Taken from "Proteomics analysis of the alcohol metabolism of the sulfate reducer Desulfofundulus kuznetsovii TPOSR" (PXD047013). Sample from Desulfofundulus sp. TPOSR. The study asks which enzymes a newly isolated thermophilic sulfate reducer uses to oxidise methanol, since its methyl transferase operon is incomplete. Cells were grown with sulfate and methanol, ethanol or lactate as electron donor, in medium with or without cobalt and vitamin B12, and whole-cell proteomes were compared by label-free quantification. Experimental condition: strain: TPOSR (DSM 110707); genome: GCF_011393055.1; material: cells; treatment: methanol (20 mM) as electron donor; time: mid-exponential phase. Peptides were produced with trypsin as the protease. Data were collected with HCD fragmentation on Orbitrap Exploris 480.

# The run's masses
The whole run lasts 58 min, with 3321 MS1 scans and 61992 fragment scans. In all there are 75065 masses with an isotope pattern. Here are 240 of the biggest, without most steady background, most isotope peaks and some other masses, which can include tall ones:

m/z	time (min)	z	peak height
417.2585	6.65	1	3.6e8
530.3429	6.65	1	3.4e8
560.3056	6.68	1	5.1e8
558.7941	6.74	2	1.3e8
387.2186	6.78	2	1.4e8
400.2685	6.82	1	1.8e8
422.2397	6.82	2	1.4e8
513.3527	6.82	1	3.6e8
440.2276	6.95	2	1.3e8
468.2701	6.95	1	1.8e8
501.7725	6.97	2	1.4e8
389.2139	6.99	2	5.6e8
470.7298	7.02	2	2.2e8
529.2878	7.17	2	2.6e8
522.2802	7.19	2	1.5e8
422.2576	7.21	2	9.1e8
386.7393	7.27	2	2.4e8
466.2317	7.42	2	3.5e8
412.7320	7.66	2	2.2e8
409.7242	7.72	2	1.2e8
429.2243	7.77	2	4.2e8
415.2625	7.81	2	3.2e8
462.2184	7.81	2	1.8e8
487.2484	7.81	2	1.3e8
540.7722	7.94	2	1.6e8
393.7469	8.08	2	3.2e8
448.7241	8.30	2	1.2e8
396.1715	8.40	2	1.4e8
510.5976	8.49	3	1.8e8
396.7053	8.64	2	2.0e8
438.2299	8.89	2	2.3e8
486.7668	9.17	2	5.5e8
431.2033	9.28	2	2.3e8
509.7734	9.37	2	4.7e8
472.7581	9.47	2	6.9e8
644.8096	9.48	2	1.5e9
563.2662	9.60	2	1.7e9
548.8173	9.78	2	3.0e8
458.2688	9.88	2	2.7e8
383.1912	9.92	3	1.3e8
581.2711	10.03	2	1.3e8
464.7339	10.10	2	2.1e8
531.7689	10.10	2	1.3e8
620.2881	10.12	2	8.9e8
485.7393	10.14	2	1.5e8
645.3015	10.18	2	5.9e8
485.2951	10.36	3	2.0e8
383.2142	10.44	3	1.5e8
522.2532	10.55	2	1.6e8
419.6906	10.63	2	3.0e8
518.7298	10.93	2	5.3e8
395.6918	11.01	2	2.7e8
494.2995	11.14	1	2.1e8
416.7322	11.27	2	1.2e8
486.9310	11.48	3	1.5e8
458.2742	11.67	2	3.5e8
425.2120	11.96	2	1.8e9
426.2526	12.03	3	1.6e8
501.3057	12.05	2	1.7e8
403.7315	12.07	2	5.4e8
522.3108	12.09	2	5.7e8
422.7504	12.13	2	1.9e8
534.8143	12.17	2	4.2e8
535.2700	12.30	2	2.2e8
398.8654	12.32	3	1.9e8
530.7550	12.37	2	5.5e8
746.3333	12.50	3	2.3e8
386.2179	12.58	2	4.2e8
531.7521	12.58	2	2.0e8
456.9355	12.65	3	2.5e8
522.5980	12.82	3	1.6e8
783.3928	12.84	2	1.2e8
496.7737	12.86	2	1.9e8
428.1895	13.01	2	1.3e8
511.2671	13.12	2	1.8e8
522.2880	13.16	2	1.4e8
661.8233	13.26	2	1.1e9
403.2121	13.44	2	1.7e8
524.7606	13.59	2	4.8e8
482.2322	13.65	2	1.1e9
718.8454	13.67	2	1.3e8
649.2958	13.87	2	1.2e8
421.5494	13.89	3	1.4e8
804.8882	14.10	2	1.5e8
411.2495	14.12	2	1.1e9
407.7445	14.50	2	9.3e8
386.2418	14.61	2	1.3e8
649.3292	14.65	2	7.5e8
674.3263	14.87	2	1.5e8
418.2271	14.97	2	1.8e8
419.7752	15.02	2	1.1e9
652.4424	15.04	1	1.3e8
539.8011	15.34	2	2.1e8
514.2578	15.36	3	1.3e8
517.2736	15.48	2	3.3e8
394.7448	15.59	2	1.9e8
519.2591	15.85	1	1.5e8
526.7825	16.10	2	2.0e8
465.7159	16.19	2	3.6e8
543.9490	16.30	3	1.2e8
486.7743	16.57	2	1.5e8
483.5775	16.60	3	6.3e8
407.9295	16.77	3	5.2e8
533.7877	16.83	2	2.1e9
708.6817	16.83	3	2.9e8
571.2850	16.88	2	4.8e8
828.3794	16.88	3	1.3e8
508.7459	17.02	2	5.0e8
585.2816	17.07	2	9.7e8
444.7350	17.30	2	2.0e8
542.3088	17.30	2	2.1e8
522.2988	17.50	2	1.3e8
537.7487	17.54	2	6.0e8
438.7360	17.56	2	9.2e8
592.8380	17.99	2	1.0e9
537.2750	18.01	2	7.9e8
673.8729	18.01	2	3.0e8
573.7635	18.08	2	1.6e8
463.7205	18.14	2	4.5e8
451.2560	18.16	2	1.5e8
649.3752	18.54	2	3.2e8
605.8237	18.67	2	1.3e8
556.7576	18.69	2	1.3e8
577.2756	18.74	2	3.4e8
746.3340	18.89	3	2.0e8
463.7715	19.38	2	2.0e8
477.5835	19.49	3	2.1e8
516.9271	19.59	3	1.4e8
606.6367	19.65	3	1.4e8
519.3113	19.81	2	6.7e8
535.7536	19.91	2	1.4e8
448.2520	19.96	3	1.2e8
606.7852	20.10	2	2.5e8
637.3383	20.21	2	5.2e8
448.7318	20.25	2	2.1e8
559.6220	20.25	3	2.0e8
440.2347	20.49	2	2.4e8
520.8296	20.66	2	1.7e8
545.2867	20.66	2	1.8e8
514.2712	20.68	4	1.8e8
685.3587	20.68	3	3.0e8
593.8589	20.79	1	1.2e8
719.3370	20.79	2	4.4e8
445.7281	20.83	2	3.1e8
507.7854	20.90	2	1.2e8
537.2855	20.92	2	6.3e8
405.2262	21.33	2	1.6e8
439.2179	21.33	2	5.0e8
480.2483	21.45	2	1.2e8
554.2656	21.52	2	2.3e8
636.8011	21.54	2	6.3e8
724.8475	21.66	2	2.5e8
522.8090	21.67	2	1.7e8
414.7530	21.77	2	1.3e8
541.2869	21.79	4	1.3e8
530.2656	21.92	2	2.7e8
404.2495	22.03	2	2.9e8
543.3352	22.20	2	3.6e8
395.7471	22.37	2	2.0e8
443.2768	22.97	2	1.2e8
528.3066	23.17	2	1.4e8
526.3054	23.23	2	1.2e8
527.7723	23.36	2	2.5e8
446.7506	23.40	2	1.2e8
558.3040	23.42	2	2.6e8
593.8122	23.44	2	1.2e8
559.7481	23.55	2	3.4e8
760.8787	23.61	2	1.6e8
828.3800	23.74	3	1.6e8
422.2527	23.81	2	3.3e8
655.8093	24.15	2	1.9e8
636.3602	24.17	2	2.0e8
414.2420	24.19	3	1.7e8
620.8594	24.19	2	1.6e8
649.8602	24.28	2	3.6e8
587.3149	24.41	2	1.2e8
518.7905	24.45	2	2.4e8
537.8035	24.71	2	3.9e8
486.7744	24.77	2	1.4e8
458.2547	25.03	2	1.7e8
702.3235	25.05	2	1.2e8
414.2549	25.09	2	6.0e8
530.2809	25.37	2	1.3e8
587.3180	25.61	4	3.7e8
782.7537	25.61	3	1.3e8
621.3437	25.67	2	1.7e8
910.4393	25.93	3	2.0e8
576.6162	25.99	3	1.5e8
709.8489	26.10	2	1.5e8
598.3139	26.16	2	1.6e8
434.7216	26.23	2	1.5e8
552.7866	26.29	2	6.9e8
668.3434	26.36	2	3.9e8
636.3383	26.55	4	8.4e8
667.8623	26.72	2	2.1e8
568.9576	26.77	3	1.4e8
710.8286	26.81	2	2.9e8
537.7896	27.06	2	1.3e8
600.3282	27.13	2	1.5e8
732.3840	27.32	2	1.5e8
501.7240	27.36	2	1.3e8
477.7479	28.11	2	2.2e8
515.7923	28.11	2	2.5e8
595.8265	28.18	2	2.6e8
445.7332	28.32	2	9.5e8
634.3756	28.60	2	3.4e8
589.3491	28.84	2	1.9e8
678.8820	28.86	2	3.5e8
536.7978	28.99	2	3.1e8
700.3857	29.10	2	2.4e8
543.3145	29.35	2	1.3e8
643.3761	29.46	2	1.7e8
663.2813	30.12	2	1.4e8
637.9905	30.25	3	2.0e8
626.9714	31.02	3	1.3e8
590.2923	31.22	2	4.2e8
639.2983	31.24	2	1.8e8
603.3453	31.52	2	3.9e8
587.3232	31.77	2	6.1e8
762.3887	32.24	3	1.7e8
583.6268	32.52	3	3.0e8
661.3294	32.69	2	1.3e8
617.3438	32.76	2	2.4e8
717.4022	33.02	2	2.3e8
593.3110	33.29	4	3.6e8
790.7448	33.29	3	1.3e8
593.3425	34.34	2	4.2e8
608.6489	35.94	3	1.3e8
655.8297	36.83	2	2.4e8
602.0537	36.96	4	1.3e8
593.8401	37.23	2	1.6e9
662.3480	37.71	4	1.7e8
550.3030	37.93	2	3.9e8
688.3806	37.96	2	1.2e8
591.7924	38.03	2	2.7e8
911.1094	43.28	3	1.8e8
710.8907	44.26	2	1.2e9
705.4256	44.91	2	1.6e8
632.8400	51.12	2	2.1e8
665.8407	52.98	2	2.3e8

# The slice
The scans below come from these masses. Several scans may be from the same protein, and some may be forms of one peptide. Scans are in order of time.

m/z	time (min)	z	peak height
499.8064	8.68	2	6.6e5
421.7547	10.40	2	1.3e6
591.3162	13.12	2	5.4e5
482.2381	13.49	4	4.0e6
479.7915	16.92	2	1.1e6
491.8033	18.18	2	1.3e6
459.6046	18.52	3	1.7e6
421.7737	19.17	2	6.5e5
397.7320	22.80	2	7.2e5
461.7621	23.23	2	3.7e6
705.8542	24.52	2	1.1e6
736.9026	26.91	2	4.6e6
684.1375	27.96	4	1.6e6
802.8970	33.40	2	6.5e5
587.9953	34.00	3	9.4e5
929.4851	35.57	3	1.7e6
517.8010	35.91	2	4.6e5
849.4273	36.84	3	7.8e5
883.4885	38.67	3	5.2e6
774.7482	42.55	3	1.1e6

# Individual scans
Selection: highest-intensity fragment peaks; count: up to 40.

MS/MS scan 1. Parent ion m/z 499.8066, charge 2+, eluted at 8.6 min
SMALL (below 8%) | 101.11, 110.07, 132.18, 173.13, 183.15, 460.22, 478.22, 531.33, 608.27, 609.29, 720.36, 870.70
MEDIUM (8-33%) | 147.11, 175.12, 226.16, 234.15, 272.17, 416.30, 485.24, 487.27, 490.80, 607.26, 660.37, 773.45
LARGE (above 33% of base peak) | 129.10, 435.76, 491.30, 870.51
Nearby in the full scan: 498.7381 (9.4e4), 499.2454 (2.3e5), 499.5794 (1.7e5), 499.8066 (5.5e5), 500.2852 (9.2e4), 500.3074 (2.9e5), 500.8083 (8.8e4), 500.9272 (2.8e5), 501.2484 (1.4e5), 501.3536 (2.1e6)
Proposed peptide: KPLEDLKR
Estimated confidence: 0.99
Source protein: Radical SAM superfamily protein (SAMN02745219_00382, A0A1M6BBW2, Desulfofundulus thermosubterraneus)
What each peak is: 101.11: a1 | 175.12: y1 | 226.16: b2 | 416.30: y3 | 435.76: y7²⁺ | 490.80: p-H2O²⁺ | 491.30: p-NH3²⁺ | 531.33: y4 | 660.37: y5 | 773.45: y6 | 870.51: y7

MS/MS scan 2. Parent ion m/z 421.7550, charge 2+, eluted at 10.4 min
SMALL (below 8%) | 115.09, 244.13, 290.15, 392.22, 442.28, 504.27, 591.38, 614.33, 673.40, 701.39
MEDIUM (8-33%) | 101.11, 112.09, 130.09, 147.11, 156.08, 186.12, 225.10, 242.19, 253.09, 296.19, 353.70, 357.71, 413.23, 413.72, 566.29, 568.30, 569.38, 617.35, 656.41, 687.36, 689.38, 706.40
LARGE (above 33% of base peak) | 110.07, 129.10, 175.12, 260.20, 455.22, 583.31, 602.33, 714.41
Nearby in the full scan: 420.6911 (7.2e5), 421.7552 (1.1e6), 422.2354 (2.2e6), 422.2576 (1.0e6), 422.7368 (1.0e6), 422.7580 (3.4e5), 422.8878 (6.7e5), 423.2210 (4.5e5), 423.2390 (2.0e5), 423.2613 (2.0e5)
Against scan 1, the neutral mass is about 156.10 Da lighter. Shifted by that mass, divided by the ion's charge: scan 1's y3 to 260.20 (y2 here), y5 to 504.27 (y4 here), y6 to 617.35 (y5 here), y7 to 714.41 (y6 here), y7²⁺ to 357.71 (y6²⁺ here).
Proposed peptide: KPLEDLK
Estimated confidence: 0.99
Source protein: Radical SAM superfamily protein (SAMN02745219_00382, A0A1M6BBW2, Desulfofundulus thermosubterraneus)
What each peak is: 101.11: a1 | 129.10: y1-H2O | 130.09: y1-NH3 | 147.11: y1 | 242.19: y2-H2O | 260.20: y2 | 357.71: y6²⁺ | 455.22: internal PLED | 504.27: y4 | 566.29: b5-NH3 | 568.30: internal PLEDL | 583.31: b5 | 617.35: y5 | 714.41: y6

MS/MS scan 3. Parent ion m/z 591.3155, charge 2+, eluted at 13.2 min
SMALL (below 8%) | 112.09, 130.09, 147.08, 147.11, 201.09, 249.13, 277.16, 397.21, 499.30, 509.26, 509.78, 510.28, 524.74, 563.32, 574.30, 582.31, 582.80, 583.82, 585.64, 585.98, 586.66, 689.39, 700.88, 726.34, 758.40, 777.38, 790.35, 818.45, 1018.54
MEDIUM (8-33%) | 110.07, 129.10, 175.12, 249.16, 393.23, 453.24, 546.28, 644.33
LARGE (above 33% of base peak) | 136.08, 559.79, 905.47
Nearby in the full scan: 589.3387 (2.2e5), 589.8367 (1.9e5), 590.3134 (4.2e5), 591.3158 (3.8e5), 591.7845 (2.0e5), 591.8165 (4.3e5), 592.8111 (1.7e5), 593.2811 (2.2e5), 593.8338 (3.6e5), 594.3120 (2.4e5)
Proposed peptide: YLSEIERGSK
Estimated confidence: 0.99
Source protein: Predicted transcriptional regulator with C-terminal CBS domains (SAMN02745219_02273, A0A1M6ICU8, Desulfofundulus thermosubterraneus)
What each peak is: 112.09: Imm-R-NH3 | 129.10: y1-H2O | 130.09: y1-NH3 | 136.08: Imm-Y | 147.11: y1 | 249.16: a2 | 277.16: b2 | 453.24: y8²⁺ | 509.26: b9-H2O²⁺ | 509.78: y9²⁺ | 582.31: p-H2O²⁺ | 582.80: p-NH3²⁺ | 689.39: y6 | 818.45: y7 | 905.47: y8 | 1018.54: y9

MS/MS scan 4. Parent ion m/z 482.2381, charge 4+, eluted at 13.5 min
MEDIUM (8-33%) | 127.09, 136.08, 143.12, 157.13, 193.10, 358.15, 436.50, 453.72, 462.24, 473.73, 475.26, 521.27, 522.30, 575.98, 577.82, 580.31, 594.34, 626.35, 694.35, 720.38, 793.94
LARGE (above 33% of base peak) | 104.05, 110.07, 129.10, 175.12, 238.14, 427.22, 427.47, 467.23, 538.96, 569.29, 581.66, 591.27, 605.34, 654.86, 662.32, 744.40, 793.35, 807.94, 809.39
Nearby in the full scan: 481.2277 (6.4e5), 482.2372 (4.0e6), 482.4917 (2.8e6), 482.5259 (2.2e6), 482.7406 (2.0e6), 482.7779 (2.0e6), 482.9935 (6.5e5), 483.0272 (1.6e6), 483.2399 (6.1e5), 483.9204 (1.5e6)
Proposed peptide: GYHEMGPIRPPSEGKDR
Estimated confidence: 0.90
Source protein: Radical SAM superfamily protein (SAMN02745219_00382, A0A1M6BBW2, Desulfofundulus thermosubterraneus)
What each peak is: 104.05: Imm-M | 110.07: Imm-H | 136.08: Imm-Y | 175.12: y1 | 193.10: a2 | 238.14: y4²⁺ | 358.15: b3 | 427.22: y15⁴⁺ | 427.47: y15⁴⁺ isotope | 475.26: y4 | 569.29: y15³⁺ | 577.82: y10²⁺ | 626.35: y11²⁺ | 654.86: y12²⁺ | 720.38: y13²⁺

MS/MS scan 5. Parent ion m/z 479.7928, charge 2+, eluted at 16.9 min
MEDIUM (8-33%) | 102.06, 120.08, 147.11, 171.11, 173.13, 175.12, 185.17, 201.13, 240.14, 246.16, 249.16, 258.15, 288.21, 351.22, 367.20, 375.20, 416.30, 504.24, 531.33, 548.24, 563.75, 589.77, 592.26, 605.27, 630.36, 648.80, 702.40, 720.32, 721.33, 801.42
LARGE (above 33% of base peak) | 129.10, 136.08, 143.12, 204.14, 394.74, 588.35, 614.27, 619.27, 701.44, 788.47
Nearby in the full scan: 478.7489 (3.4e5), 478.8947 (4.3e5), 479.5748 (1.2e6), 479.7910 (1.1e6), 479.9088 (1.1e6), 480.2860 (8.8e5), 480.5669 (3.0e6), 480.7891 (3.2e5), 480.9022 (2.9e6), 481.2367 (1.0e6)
Proposed peptide: GLSLGDKIR
Estimated confidence: 0.99
Source protein: Predicted transcriptional regulator with C-terminal CBS domains (SAMN02745219_02273, A0A1M6ICU8, Desulfofundulus thermosubterraneus)
What each peak is: 143.12: a2 | 171.11: b2 | 173.13: internal LS-CO | 175.12: y1 | 201.13: internal LS | 240.14: b3-H2O | 258.15: b3 | 288.21: y2 | 351.22: y6²⁺ | 394.74: y7²⁺ | 416.30: y3 | 531.33: y4 | 588.35: y5 | 701.44: y6 | 788.47: y7

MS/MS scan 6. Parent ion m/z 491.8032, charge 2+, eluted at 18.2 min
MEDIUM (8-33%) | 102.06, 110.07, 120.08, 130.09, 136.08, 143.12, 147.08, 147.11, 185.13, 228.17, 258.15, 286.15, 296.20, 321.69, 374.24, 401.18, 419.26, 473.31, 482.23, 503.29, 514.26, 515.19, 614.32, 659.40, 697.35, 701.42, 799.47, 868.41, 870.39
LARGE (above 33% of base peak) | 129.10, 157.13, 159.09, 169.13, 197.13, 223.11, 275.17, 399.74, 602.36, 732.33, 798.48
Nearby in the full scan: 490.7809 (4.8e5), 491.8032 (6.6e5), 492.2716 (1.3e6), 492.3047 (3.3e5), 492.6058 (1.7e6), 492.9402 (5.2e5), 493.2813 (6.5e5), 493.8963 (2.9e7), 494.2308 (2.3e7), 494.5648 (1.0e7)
Proposed peptide: AIPVVVEQK
Estimated confidence: 0.98
Source protein: Type I-A CRISPR-associated protein Cas4/Csa1 (cas4a, A0A6N7IM04, Desulfofundulus thermobenzoicus)
What each peak is: 102.06: Imm-E | 129.10: y1-H2O | 130.09: y1-NH3 | 147.11: y1 | 157.13: a2 | 185.13: b2 | 258.15: y2-NH3 | 275.17: y2 | 296.20: internal PVV | 399.74: y7²⁺ | 503.29: y4 | 602.36: y5 | 701.42: y6 | 798.48: y7

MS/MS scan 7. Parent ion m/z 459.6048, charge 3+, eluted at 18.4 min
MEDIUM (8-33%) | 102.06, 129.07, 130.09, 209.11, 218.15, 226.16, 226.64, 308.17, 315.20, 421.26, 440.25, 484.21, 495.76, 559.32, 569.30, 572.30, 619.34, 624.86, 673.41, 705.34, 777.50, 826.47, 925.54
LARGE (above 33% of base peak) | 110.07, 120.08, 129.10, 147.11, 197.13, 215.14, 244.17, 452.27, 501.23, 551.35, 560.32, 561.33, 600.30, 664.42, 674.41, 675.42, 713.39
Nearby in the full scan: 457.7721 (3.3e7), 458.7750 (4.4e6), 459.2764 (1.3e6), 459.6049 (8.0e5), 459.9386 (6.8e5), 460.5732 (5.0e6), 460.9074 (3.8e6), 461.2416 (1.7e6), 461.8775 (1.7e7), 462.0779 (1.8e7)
Proposed peptide: KGEADVLLVHAPK
Estimated confidence: 0.99
Source protein: Tungstate transport system substrate-binding protein (SAMN02745219_01144, A0A1M6E8P0, Desulfofundulus thermosubterraneus)
What each peak is: 102.06: Imm-E | 110.07: Imm-H | 129.10: y1-H2O | 130.09: y1-NH3 | 147.11: y1 | 226.16: y2-H2O | 226.64: y4²⁺ | 244.17: y2 | 308.17: internal VHA | 315.20: y3 | 421.26: internal LVHA | 452.27: y4 | 484.21: b5-NH3 | 501.23: b5 | 600.30: b6 | 624.86: y12²⁺ | 664.42: y6 | 713.39: b7 | 777.50: y7 | 826.47: b8 | 925.54: b9

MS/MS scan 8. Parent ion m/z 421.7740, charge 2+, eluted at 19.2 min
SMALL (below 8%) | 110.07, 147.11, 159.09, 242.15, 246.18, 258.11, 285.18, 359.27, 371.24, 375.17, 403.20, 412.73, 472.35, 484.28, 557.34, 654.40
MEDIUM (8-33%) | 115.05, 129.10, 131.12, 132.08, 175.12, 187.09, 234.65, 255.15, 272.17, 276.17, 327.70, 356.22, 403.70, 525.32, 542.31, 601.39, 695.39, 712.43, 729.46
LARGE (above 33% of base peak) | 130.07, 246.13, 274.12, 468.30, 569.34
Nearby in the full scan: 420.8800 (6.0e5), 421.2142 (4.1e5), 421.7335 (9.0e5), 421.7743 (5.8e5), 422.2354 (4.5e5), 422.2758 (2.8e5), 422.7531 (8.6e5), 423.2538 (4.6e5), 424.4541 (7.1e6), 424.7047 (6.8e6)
Proposed peptide: IQEILVK
Estimated confidence: 0.99
Source protein: Type I-A CRISPR-associated protein Cas4/Csa1 (cas4a, A0A6N7IM04, Desulfofundulus thermobenzoicus)
What each peak is: 129.10: y1-H2O | 147.11: y1 | 242.15: b2 | 246.18: y2 | 356.22: y6-H2O²⁺ | 359.27: y3 | 472.35: y4 | 484.28: b4 | 601.39: y5 | 712.43: y6-NH3 | 729.46: y6

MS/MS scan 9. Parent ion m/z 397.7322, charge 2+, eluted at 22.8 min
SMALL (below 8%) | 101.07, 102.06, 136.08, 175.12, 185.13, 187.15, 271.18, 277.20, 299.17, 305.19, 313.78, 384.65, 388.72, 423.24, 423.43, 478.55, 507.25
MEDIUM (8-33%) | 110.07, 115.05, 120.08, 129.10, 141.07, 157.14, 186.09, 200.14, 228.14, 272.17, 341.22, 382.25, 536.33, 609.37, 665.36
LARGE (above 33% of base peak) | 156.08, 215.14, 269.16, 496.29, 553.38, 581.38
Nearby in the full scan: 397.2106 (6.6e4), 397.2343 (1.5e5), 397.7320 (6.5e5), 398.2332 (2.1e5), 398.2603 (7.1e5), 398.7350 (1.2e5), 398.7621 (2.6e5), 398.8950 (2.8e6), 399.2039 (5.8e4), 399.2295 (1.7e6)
Proposed peptide: GGALNLIH
Estimated confidence: 0.99
Source protein: Flagellar biosynthesis protein FlhF (SAMN02745219_01568, A0A1M6FVQ5, Desulfofundulus thermosubterraneus)
What each peak is: 110.07: Imm-H | 115.05: b2 | 156.08: y1 | 186.09: b3 | 269.16: y2 | 271.18: a4 | 299.17: b4 | 305.19: y5²⁺ | 341.22: internal LNL | 382.25: y3 | 388.72: p-H2O²⁺ | 496.29: y4 | 609.37: y5

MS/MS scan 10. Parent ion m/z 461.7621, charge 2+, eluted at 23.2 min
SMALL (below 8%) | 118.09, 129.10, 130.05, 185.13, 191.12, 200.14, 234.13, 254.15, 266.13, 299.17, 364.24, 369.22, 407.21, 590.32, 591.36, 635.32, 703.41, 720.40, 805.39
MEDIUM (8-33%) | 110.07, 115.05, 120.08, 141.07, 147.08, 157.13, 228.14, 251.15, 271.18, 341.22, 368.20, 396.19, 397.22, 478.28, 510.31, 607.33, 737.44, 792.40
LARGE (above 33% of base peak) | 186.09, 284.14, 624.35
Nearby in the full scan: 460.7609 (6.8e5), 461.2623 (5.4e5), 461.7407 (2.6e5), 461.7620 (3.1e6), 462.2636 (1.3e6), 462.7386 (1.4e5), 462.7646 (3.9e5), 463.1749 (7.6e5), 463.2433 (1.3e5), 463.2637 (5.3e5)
Relative to scan 9, the neutral mass is about 128.06 Da heavier. Recurring here: that scan's b2, b3 and b4. Moved by the same mass: scan 9's y1 to 284.14 (y2 here), y2 to 397.22 (y3 here), y3 to 510.31 (y4 here), y4 to 624.35 (y5 here), y5 to 737.44 (y6 here).
Proposed peptide: GGALNLIHQ
Estimated confidence: 0.99
Source protein: Flagellar biosynthesis protein FlhF (SAMN02745219_01568, A0A1M6FVQ5, Desulfofundulus thermosubterraneus)
What each peak is: 110.07: Imm-H | 115.05: b2 | 130.05: y1-NH3 | 147.08: y1 | 157.13: internal AL-CO | 185.13: internal AL | 186.09: b3 | 200.14: internal LN-CO | 228.14: internal LN | 251.15: internal IH | 266.13: y2-H2O | 271.18: a4 | 284.14: y2 | 299.17: b4 | 341.22: internal LNL | 364.24: internal LIH | 369.22: y6²⁺ | 396.19: b5-NH3 | 397.22: y3 | 478.28: internal NLIH | 510.31: y4 | 607.33: y5-NH3 | 624.35: y5 | 737.44: y6

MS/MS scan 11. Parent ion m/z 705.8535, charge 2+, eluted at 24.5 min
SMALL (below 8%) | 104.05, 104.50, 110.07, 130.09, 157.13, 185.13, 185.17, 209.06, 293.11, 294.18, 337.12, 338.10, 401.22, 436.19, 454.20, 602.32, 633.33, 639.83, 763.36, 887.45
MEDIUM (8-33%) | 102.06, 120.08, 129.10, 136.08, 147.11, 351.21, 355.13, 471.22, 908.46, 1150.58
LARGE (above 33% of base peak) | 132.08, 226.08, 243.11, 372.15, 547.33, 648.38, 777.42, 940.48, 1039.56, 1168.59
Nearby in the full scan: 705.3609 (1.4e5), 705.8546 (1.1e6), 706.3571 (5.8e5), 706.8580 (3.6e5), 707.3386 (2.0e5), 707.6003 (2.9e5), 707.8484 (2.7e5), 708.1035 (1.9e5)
Proposed peptide: NQEVYETPVGFK
Estimated confidence: 0.99
Source protein: Phosphoglucomutase (SAMN02745219_02185, A0A1M6I1P1, Desulfofundulus thermosubterraneus)
What each peak is: 102.06: Imm-E | 120.08: Imm-F | 129.10: y1-H2O | 130.09: y1-NH3 | 136.08: Imm-Y | 147.11: y1 | 226.08: b2-NH3 | 243.11: b2 | 293.11: internal YE | 294.18: y2 | 351.21: y3 | 355.13: b3-NH3 | 372.15: b3 | 401.22: internal PVGF | 454.20: b4-NH3 | 471.22: b4 | 547.33: y5 | 639.83: y11-H2O²⁺ | 648.38: y6 | 777.42: y7 | 940.48: y8 | 1039.56: y9 | 1150.58: y10-H2O | 1168.59: y10

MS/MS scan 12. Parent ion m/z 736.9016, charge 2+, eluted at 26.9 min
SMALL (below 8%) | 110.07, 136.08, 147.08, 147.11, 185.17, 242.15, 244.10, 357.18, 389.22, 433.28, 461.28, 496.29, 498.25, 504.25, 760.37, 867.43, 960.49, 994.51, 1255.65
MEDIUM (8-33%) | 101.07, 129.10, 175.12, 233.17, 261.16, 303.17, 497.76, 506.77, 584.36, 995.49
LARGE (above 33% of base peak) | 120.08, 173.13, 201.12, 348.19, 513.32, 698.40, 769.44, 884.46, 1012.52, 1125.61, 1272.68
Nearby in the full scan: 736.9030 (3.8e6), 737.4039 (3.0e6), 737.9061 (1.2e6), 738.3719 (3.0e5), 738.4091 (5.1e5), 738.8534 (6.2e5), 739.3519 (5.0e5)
Proposed peptide: TVFLQDANAPQIR
Estimated confidence: 0.99
Source protein: Radical SAM superfamily protein (SAMN02745219_00382, A0A1M6BBW2, Desulfofundulus thermosubterraneus)
What each peak is: 101.07: Imm-Q | 120.08: Imm-F | 173.13: a2 | 175.12: y1 | 201.12: b2 | 233.17: internal FL-CO | 242.15: internal LQ | 244.10: internal QD | 261.16: internal FL | 348.19: b3 | 357.18: internal LQD | 389.22: internal FLQ | 433.28: a4 | 461.28: b4 | 496.29: y4-NH3 | 497.76: y9-H2O²⁺ | 498.25: y9-NH3²⁺ | 504.25: internal FLQD | 506.77: y9²⁺ | 513.32: y4 | 584.36: y5 | 698.40: y6 | 769.44: y7 | 867.43: y8-NH3 | 884.46: y8 | 960.49: b9 | 994.51: y9-H2O | 995.49: y9-NH3 | 1012.52: y9 | 1125.61: y10 | 1255.65: y11-NH3 | 1272.68: y11

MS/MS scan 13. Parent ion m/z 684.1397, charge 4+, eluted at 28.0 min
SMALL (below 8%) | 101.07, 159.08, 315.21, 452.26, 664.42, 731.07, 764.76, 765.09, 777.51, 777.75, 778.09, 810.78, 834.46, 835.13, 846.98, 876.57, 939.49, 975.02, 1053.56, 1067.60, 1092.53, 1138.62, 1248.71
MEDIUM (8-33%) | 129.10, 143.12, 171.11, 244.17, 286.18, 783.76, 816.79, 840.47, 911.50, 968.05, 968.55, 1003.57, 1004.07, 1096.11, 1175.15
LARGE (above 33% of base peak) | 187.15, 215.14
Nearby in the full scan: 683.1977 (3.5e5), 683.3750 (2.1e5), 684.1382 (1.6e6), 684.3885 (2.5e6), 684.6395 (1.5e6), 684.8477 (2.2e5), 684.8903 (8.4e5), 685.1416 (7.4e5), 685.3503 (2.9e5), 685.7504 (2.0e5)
Compared with scan 7, the neutral mass is about 1356.74 Da heavier. Recurring here: scan 7's y2, y3, y4, y6 and y7.
Proposed peptide: TIAVGTGQALEMGKKGEADVLLVHAPK
Estimated confidence: 0.90
Source protein: Tungstate transport system substrate-binding protein (SAMN02745219_01144, A0A1M6E8P0, Desulfofundulus thermosubterraneus)
What each peak is: 101.07: Imm-Q | 129.10: y1-H2O | 143.12: internal AV-CO | 159.08: internal GT | 171.11: internal AV | 187.15: a2 | 215.14: b2 | 244.17: y2 | 286.18: b3 | 315.21: y3 | 452.26: y4 | 664.42: y6 | 731.07: y21³⁺ | 764.76: y22³⁺ | 777.51: y7 | 783.76: y23³⁺ | 816.79: y24³⁺ | 840.47: y25³⁺ | 846.98: y16²⁺ | 876.57: y8 | 911.50: y17²⁺ | 968.05: y18²⁺ | 968.55: y18²⁺ isotope | 1003.57: y19²⁺ | 1004.07: y19²⁺ isotope | 1067.60: y20²⁺ | 1096.11: y21²⁺ | 1175.15: y23²⁺ | 1248.71: y12

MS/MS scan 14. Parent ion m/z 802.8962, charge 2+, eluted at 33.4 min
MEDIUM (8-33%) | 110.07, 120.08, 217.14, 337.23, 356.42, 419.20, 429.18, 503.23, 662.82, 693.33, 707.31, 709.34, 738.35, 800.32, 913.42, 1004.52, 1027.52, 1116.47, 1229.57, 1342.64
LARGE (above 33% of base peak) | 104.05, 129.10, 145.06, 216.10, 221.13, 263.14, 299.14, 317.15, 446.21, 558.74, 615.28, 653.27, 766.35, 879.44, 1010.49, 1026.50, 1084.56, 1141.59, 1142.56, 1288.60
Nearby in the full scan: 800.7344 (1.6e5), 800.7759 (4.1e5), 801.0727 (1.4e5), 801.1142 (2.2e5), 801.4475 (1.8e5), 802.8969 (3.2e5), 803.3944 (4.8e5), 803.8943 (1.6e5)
Proposed peptide: SGATFGGEQSGHIIML
Estimated confidence: 0.99
Source protein: Phosphoglucosamine mutase (glmM, A0A1M6E4G1, Desulfofundulus thermosubterraneus)
What each peak is: 104.05: Imm-M | 110.07: Imm-H | 120.08: Imm-F | 145.06: b2 | 216.10: b3 | 263.14: y2 | 299.14: b4-H2O | 317.15: b4 | 446.21: b5-H2O | 503.23: b6-H2O | 558.74: b12²⁺ | 615.28: b13²⁺ | 662.82: b14-H2O²⁺ | 707.31: b8 | 1010.49: y9-NH3 | 1027.52: y9 | 1084.56: y10 | 1116.47: b12 | 1141.59: y11 | 1229.57: b13 | 1342.64: b14

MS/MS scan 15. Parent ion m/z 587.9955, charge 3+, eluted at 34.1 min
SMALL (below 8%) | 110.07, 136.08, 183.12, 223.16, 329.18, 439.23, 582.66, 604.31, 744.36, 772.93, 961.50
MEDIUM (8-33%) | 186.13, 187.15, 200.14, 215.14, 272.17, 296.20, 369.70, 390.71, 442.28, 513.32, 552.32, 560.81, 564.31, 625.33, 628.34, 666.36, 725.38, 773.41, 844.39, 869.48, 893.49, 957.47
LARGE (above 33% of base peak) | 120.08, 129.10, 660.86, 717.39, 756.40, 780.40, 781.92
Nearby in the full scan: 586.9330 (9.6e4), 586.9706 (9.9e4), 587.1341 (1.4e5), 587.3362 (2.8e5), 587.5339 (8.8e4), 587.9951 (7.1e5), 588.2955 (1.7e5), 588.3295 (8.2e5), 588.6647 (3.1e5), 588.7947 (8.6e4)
Proposed peptide: HISTLNNLLQDAGLPR
Estimated confidence: 0.99
Source protein: Coat F domain-containing protein (SAMN02745219_02348, A0A1M6IJE2, Desulfofundulus thermosubterraneus)
What each peak is: 110.07: Imm-H | 187.15: internal TL-CO | 215.14: internal TL | 223.16: a2 | 272.17: y2 | 329.18: internal TLN | 369.70: y7-H2O²⁺ | 390.71: b7²⁺ | 439.23: b4 | 442.28: y4 | 513.32: y5 | 552.32: b5 | 625.33: b11²⁺ | 628.34: y6 | 660.86: b12²⁺ | 666.36: b6 | 756.40: y7 | 780.40: b7 | 869.48: y8 | 893.49: b8

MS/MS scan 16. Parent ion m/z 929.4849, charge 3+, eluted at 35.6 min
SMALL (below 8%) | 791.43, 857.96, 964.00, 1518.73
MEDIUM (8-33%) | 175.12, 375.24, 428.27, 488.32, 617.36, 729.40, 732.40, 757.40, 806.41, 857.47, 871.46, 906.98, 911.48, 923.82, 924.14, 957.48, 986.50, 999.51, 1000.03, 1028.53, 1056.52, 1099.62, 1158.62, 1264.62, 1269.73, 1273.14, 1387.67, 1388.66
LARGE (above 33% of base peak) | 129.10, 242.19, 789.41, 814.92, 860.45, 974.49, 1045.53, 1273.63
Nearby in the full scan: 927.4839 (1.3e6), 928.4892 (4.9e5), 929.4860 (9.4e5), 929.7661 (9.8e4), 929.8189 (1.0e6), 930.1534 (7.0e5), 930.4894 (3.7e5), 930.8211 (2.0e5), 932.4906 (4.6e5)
Proposed peptide: LKWETAKELGLEDDLANAGDELTVR
Estimated confidence: 0.99
Source protein: Small, acid-soluble spore protein, alpha/beta type (SAMN02745219_00134, A0A1M6AFW3, Desulfofundulus thermosubterraneus)
What each peak is: 175.12: y1 | 242.19: b2 | 375.24: y3 | 428.27: b3 | 488.32: y4 | 617.36: y5 | 729.40: b6 | 732.40: y6 | 757.40: b13²⁺ | 789.41: y7 | 806.41: b14-NH3²⁺ | 814.92: b14²⁺ | 860.45: y8 | 871.46: b15²⁺ | 906.98: b16²⁺ | 923.82: p-NH3³⁺ | 957.48: y9-NH3 | 964.00: b17²⁺ | 974.49: y9 | 999.51: b18²⁺ | 1045.53: y10 | 1056.52: y20-NH3²⁺ | 1099.62: b9 | 1158.62: y11 | 1264.62: y23-NH3²⁺ | 1269.73: b11 | 1273.14: y23²⁺ | 1273.63: y12 | 1388.66: y13

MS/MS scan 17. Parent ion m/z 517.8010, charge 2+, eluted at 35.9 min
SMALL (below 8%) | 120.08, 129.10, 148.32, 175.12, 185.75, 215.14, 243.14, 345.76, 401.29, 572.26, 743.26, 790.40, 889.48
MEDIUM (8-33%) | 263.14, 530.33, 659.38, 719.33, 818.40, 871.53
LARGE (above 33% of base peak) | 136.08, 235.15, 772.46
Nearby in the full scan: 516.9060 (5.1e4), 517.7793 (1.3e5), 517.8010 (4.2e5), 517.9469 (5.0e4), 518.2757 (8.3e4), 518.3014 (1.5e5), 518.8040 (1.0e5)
Proposed peptide: YVLEELLR
Estimated confidence: 0.99
Source protein: Phosphoglucosamine mutase (glmM, A0A1M6E4G1, Desulfofundulus thermosubterraneus)
What each peak is: 136.08: Imm-Y | 175.12: y1 | 215.14: internal LE-CO | 235.15: a2 | 243.14: internal LE | 263.14: b2 | 401.29: y3 | 530.33: y4 | 659.38: y5 | 772.46: y6 | 871.53: y7

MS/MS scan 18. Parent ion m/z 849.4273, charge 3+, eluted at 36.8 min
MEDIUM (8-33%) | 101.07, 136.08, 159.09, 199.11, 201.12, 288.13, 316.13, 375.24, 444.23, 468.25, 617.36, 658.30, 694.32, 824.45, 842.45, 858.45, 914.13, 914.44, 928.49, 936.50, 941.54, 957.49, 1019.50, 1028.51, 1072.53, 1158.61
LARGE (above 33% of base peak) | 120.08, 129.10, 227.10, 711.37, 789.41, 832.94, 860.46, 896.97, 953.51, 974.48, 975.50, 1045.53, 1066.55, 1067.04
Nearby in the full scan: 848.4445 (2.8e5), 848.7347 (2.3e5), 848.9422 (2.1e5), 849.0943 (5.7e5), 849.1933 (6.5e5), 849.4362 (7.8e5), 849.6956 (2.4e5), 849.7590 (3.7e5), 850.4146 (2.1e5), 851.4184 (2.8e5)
Proposed peptide: WETAKELGLEDDLANAGDELTVR at M+1
Estimated confidence: 0.90
Source protein: Small, acid-soluble spore protein, alpha/beta type (SAMN02745219_00134, A0A1M6AFW3, Desulfofundulus thermosubterraneus)
What each peak is: 159.09: Imm-W | 288.13: a2 | 316.13: b2 | 375.24: y3 | 617.36: y5 | 694.32: b12²⁺ | 789.41: y7 | 858.45: b7 | 860.46: y8 | 974.48: y9 | 1028.51: y10-NH3 | 1045.53: y10 | 1158.61: y11

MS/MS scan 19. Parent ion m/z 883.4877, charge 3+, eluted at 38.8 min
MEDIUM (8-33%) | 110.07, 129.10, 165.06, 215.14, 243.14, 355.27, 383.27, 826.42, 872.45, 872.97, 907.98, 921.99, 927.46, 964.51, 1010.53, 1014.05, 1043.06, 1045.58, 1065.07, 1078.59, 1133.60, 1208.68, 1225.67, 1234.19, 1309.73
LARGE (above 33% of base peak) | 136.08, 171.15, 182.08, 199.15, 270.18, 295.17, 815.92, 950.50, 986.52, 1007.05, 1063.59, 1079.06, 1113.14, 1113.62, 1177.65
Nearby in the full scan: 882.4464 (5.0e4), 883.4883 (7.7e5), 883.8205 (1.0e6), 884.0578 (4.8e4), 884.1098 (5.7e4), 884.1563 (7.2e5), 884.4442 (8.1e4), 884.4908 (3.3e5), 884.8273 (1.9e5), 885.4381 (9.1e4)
Proposed peptide: VVALPTRDQIDTPVQEHLIVELY
Estimated confidence: 0.99
Source protein: Small ribosomal subunit protein uS4 (rpsD, A0A1M6GAD1, Desulfofundulus thermosubterraneus)
What each peak is: 110.07: Imm-H | 136.08: Imm-Y | 171.15: a2 | 182.08: y1 | 199.15: b2 | 215.14: internal EL-CO | 243.14: internal EL | 270.18: b3 | 295.17: y2 | 355.27: a4 | 383.27: b4 | 872.97: b16-H2O²⁺ | 950.50: b17²⁺ | 1007.05: b18²⁺ | 1063.59: b19²⁺ | 1113.14: b20²⁺ | 1133.60: y19²⁺ | 1177.65: b21²⁺ | 1208.68: b11 | 1225.67: y21²⁺ | 1234.19: b22²⁺ | 1309.73: b12

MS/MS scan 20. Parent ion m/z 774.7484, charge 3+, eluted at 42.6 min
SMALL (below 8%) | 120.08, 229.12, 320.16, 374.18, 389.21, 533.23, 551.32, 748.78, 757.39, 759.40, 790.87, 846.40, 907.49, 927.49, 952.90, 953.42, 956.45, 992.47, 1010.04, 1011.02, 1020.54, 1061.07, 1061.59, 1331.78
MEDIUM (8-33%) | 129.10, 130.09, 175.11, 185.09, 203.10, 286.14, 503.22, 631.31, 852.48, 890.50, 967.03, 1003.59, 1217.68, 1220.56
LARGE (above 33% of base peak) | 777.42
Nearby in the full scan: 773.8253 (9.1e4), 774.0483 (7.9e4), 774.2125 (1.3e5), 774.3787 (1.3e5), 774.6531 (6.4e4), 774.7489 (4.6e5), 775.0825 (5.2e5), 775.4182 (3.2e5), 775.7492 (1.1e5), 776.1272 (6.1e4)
Proposed peptide: TTTSTQDSGLLDVLIPEFEKK
Estimated confidence: 0.90
Source protein: Tungstate transport system substrate-binding protein (SAMN02745219_01144, A0A1M6E8P0, Desulfofundulus thermosubterraneus)
What each peak is: 120.08: Imm-F | 129.10: y1-H2O | 130.09: y1-NH3 | 175.11: a2 | 185.09: b2-H2O | 203.10: b2 | 229.12: internal LD | 286.14: b3-H2O | 389.21: y6²⁺ | 551.32: y4 | 631.31: internal PEFEK | 759.40: y6-H2O | 777.42: y6 | 890.50: y7 | 907.49: y16-NH3²⁺ | 1003.59: y8 | 1010.04: y18²⁺ | 1217.68: y10 | 1220.56: b12

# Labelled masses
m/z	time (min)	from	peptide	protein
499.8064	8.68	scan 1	KPLEDLKR	Radical SAM superfamily protein (A0A1M6BBW2)
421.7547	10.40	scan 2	KPLEDLK	Radical SAM superfamily protein (A0A1M6BBW2)
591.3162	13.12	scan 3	YLSEIERGSK	Predicted transcriptional regulator with C-terminal CBS domains (A0A1M6ICU8)
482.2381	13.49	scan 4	GYHEMGPIRPPSEGKDR	Radical SAM superfamily protein (A0A1M6BBW2)
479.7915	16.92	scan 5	GLSLGDKIR	Predicted transcriptional regulator with C-terminal CBS domains (A0A1M6ICU8)
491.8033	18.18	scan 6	AIPVVVEQK	cas4a
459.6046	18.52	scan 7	KGEADVLLVHAPK	Tungstate transport system substrate-binding protein (A0A1M6E8P0)
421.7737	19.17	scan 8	IQEILVK	cas4a
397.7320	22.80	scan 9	GGALNLIH	Flagellar biosynthesis protein FlhF (A0A1M6FVQ5)
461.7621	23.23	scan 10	GGALNLIHQ	Flagellar biosynthesis protein FlhF (A0A1M6FVQ5)
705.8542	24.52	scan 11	NQEVYETPVGFK	Phosphoglucomutase (A0A1M6I1P1)
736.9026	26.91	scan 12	TVFLQDANAPQIR	Radical SAM superfamily protein (A0A1M6BBW2)
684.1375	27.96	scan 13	TIAVGTGQALEMGKKGEADVLLVHAPK	Tungstate transport system substrate-binding protein (A0A1M6E8P0)
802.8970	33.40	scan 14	SGATFGGEQSGHIIML	glmM
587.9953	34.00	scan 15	HISTLNNLLQDAGLPR	Coat F domain-containing protein (A0A1M6IJE2)
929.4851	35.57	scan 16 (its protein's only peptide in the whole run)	LKWETAKELGLEDDLANAGDELTVR	Small, acid-soluble spore protein, alpha/beta type (A0A1M6AFW3) (rests on one peptide)
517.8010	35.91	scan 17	YVLEELLR	glmM
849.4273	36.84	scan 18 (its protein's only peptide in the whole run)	WETAKELGLEDDLANAGDELTVR at M+1	Small, acid-soluble spore protein, alpha/beta type (A0A1M6AFW3) (rests on one peptide)
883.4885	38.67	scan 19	VVALPTRDQIDTPVQEHLIVELY	rpsD
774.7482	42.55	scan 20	TTTSTQDSGLLDVLIPEFEKK	Tungstate transport system substrate-binding protein (A0A1M6E8P0)

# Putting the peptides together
- Scans 1, 2, 4 and 12: 4 peptides of Radical SAM superfamily protein (SAMN02745219_00382, A0A1M6BBW2, Desulfofundulus thermosubterraneus). These scans cover residues 11-27, 134-146 and 179-186 of its 408 residues.
- Scans 3 and 5: 2 peptides of Predicted transcriptional regulator with C-terminal CBS domains (SAMN02745219_02273, A0A1M6ICU8, Desulfofundulus thermosubterraneus). These scans cover residues 32-41 and 71-79 of its 255 residues.
- Scans 6 and 8: 2 peptides of Type I-A CRISPR-associated protein Cas4/Csa1 (cas4a, A0A6N7IM04, Desulfofundulus thermobenzoicus). These scans cover residues 161-167 and 180-188 of its 309 residues.
- Scans 7, 13 and 20: 3 peptides of Tungstate transport system substrate-binding protein (SAMN02745219_01144, A0A1M6E8P0, Desulfofundulus thermosubterraneus). These scans cover residues 50-70 and 77-103 of its 299 residues.
- Scans 9 and 10: 2 peptides of Flagellar biosynthesis protein FlhF (SAMN02745219_01568, A0A1M6FVQ5, Desulfofundulus thermosubterraneus). These scans cover residues 376-384 of its 428 residues.
- Scans 14 and 17: 2 peptides of Phosphoglucosamine mutase (glmM, A0A1M6E4G1, Desulfofundulus thermosubterraneus). These scans cover residues 317-340 of its 453 residues.
- Scans 16 and 18: 2 peptides of Small, acid-soluble spore protein, alpha/beta type (SAMN02745219_00134, A0A1M6AFW3, Desulfofundulus thermosubterraneus). These scans cover residues 19-43 of its 80 residues.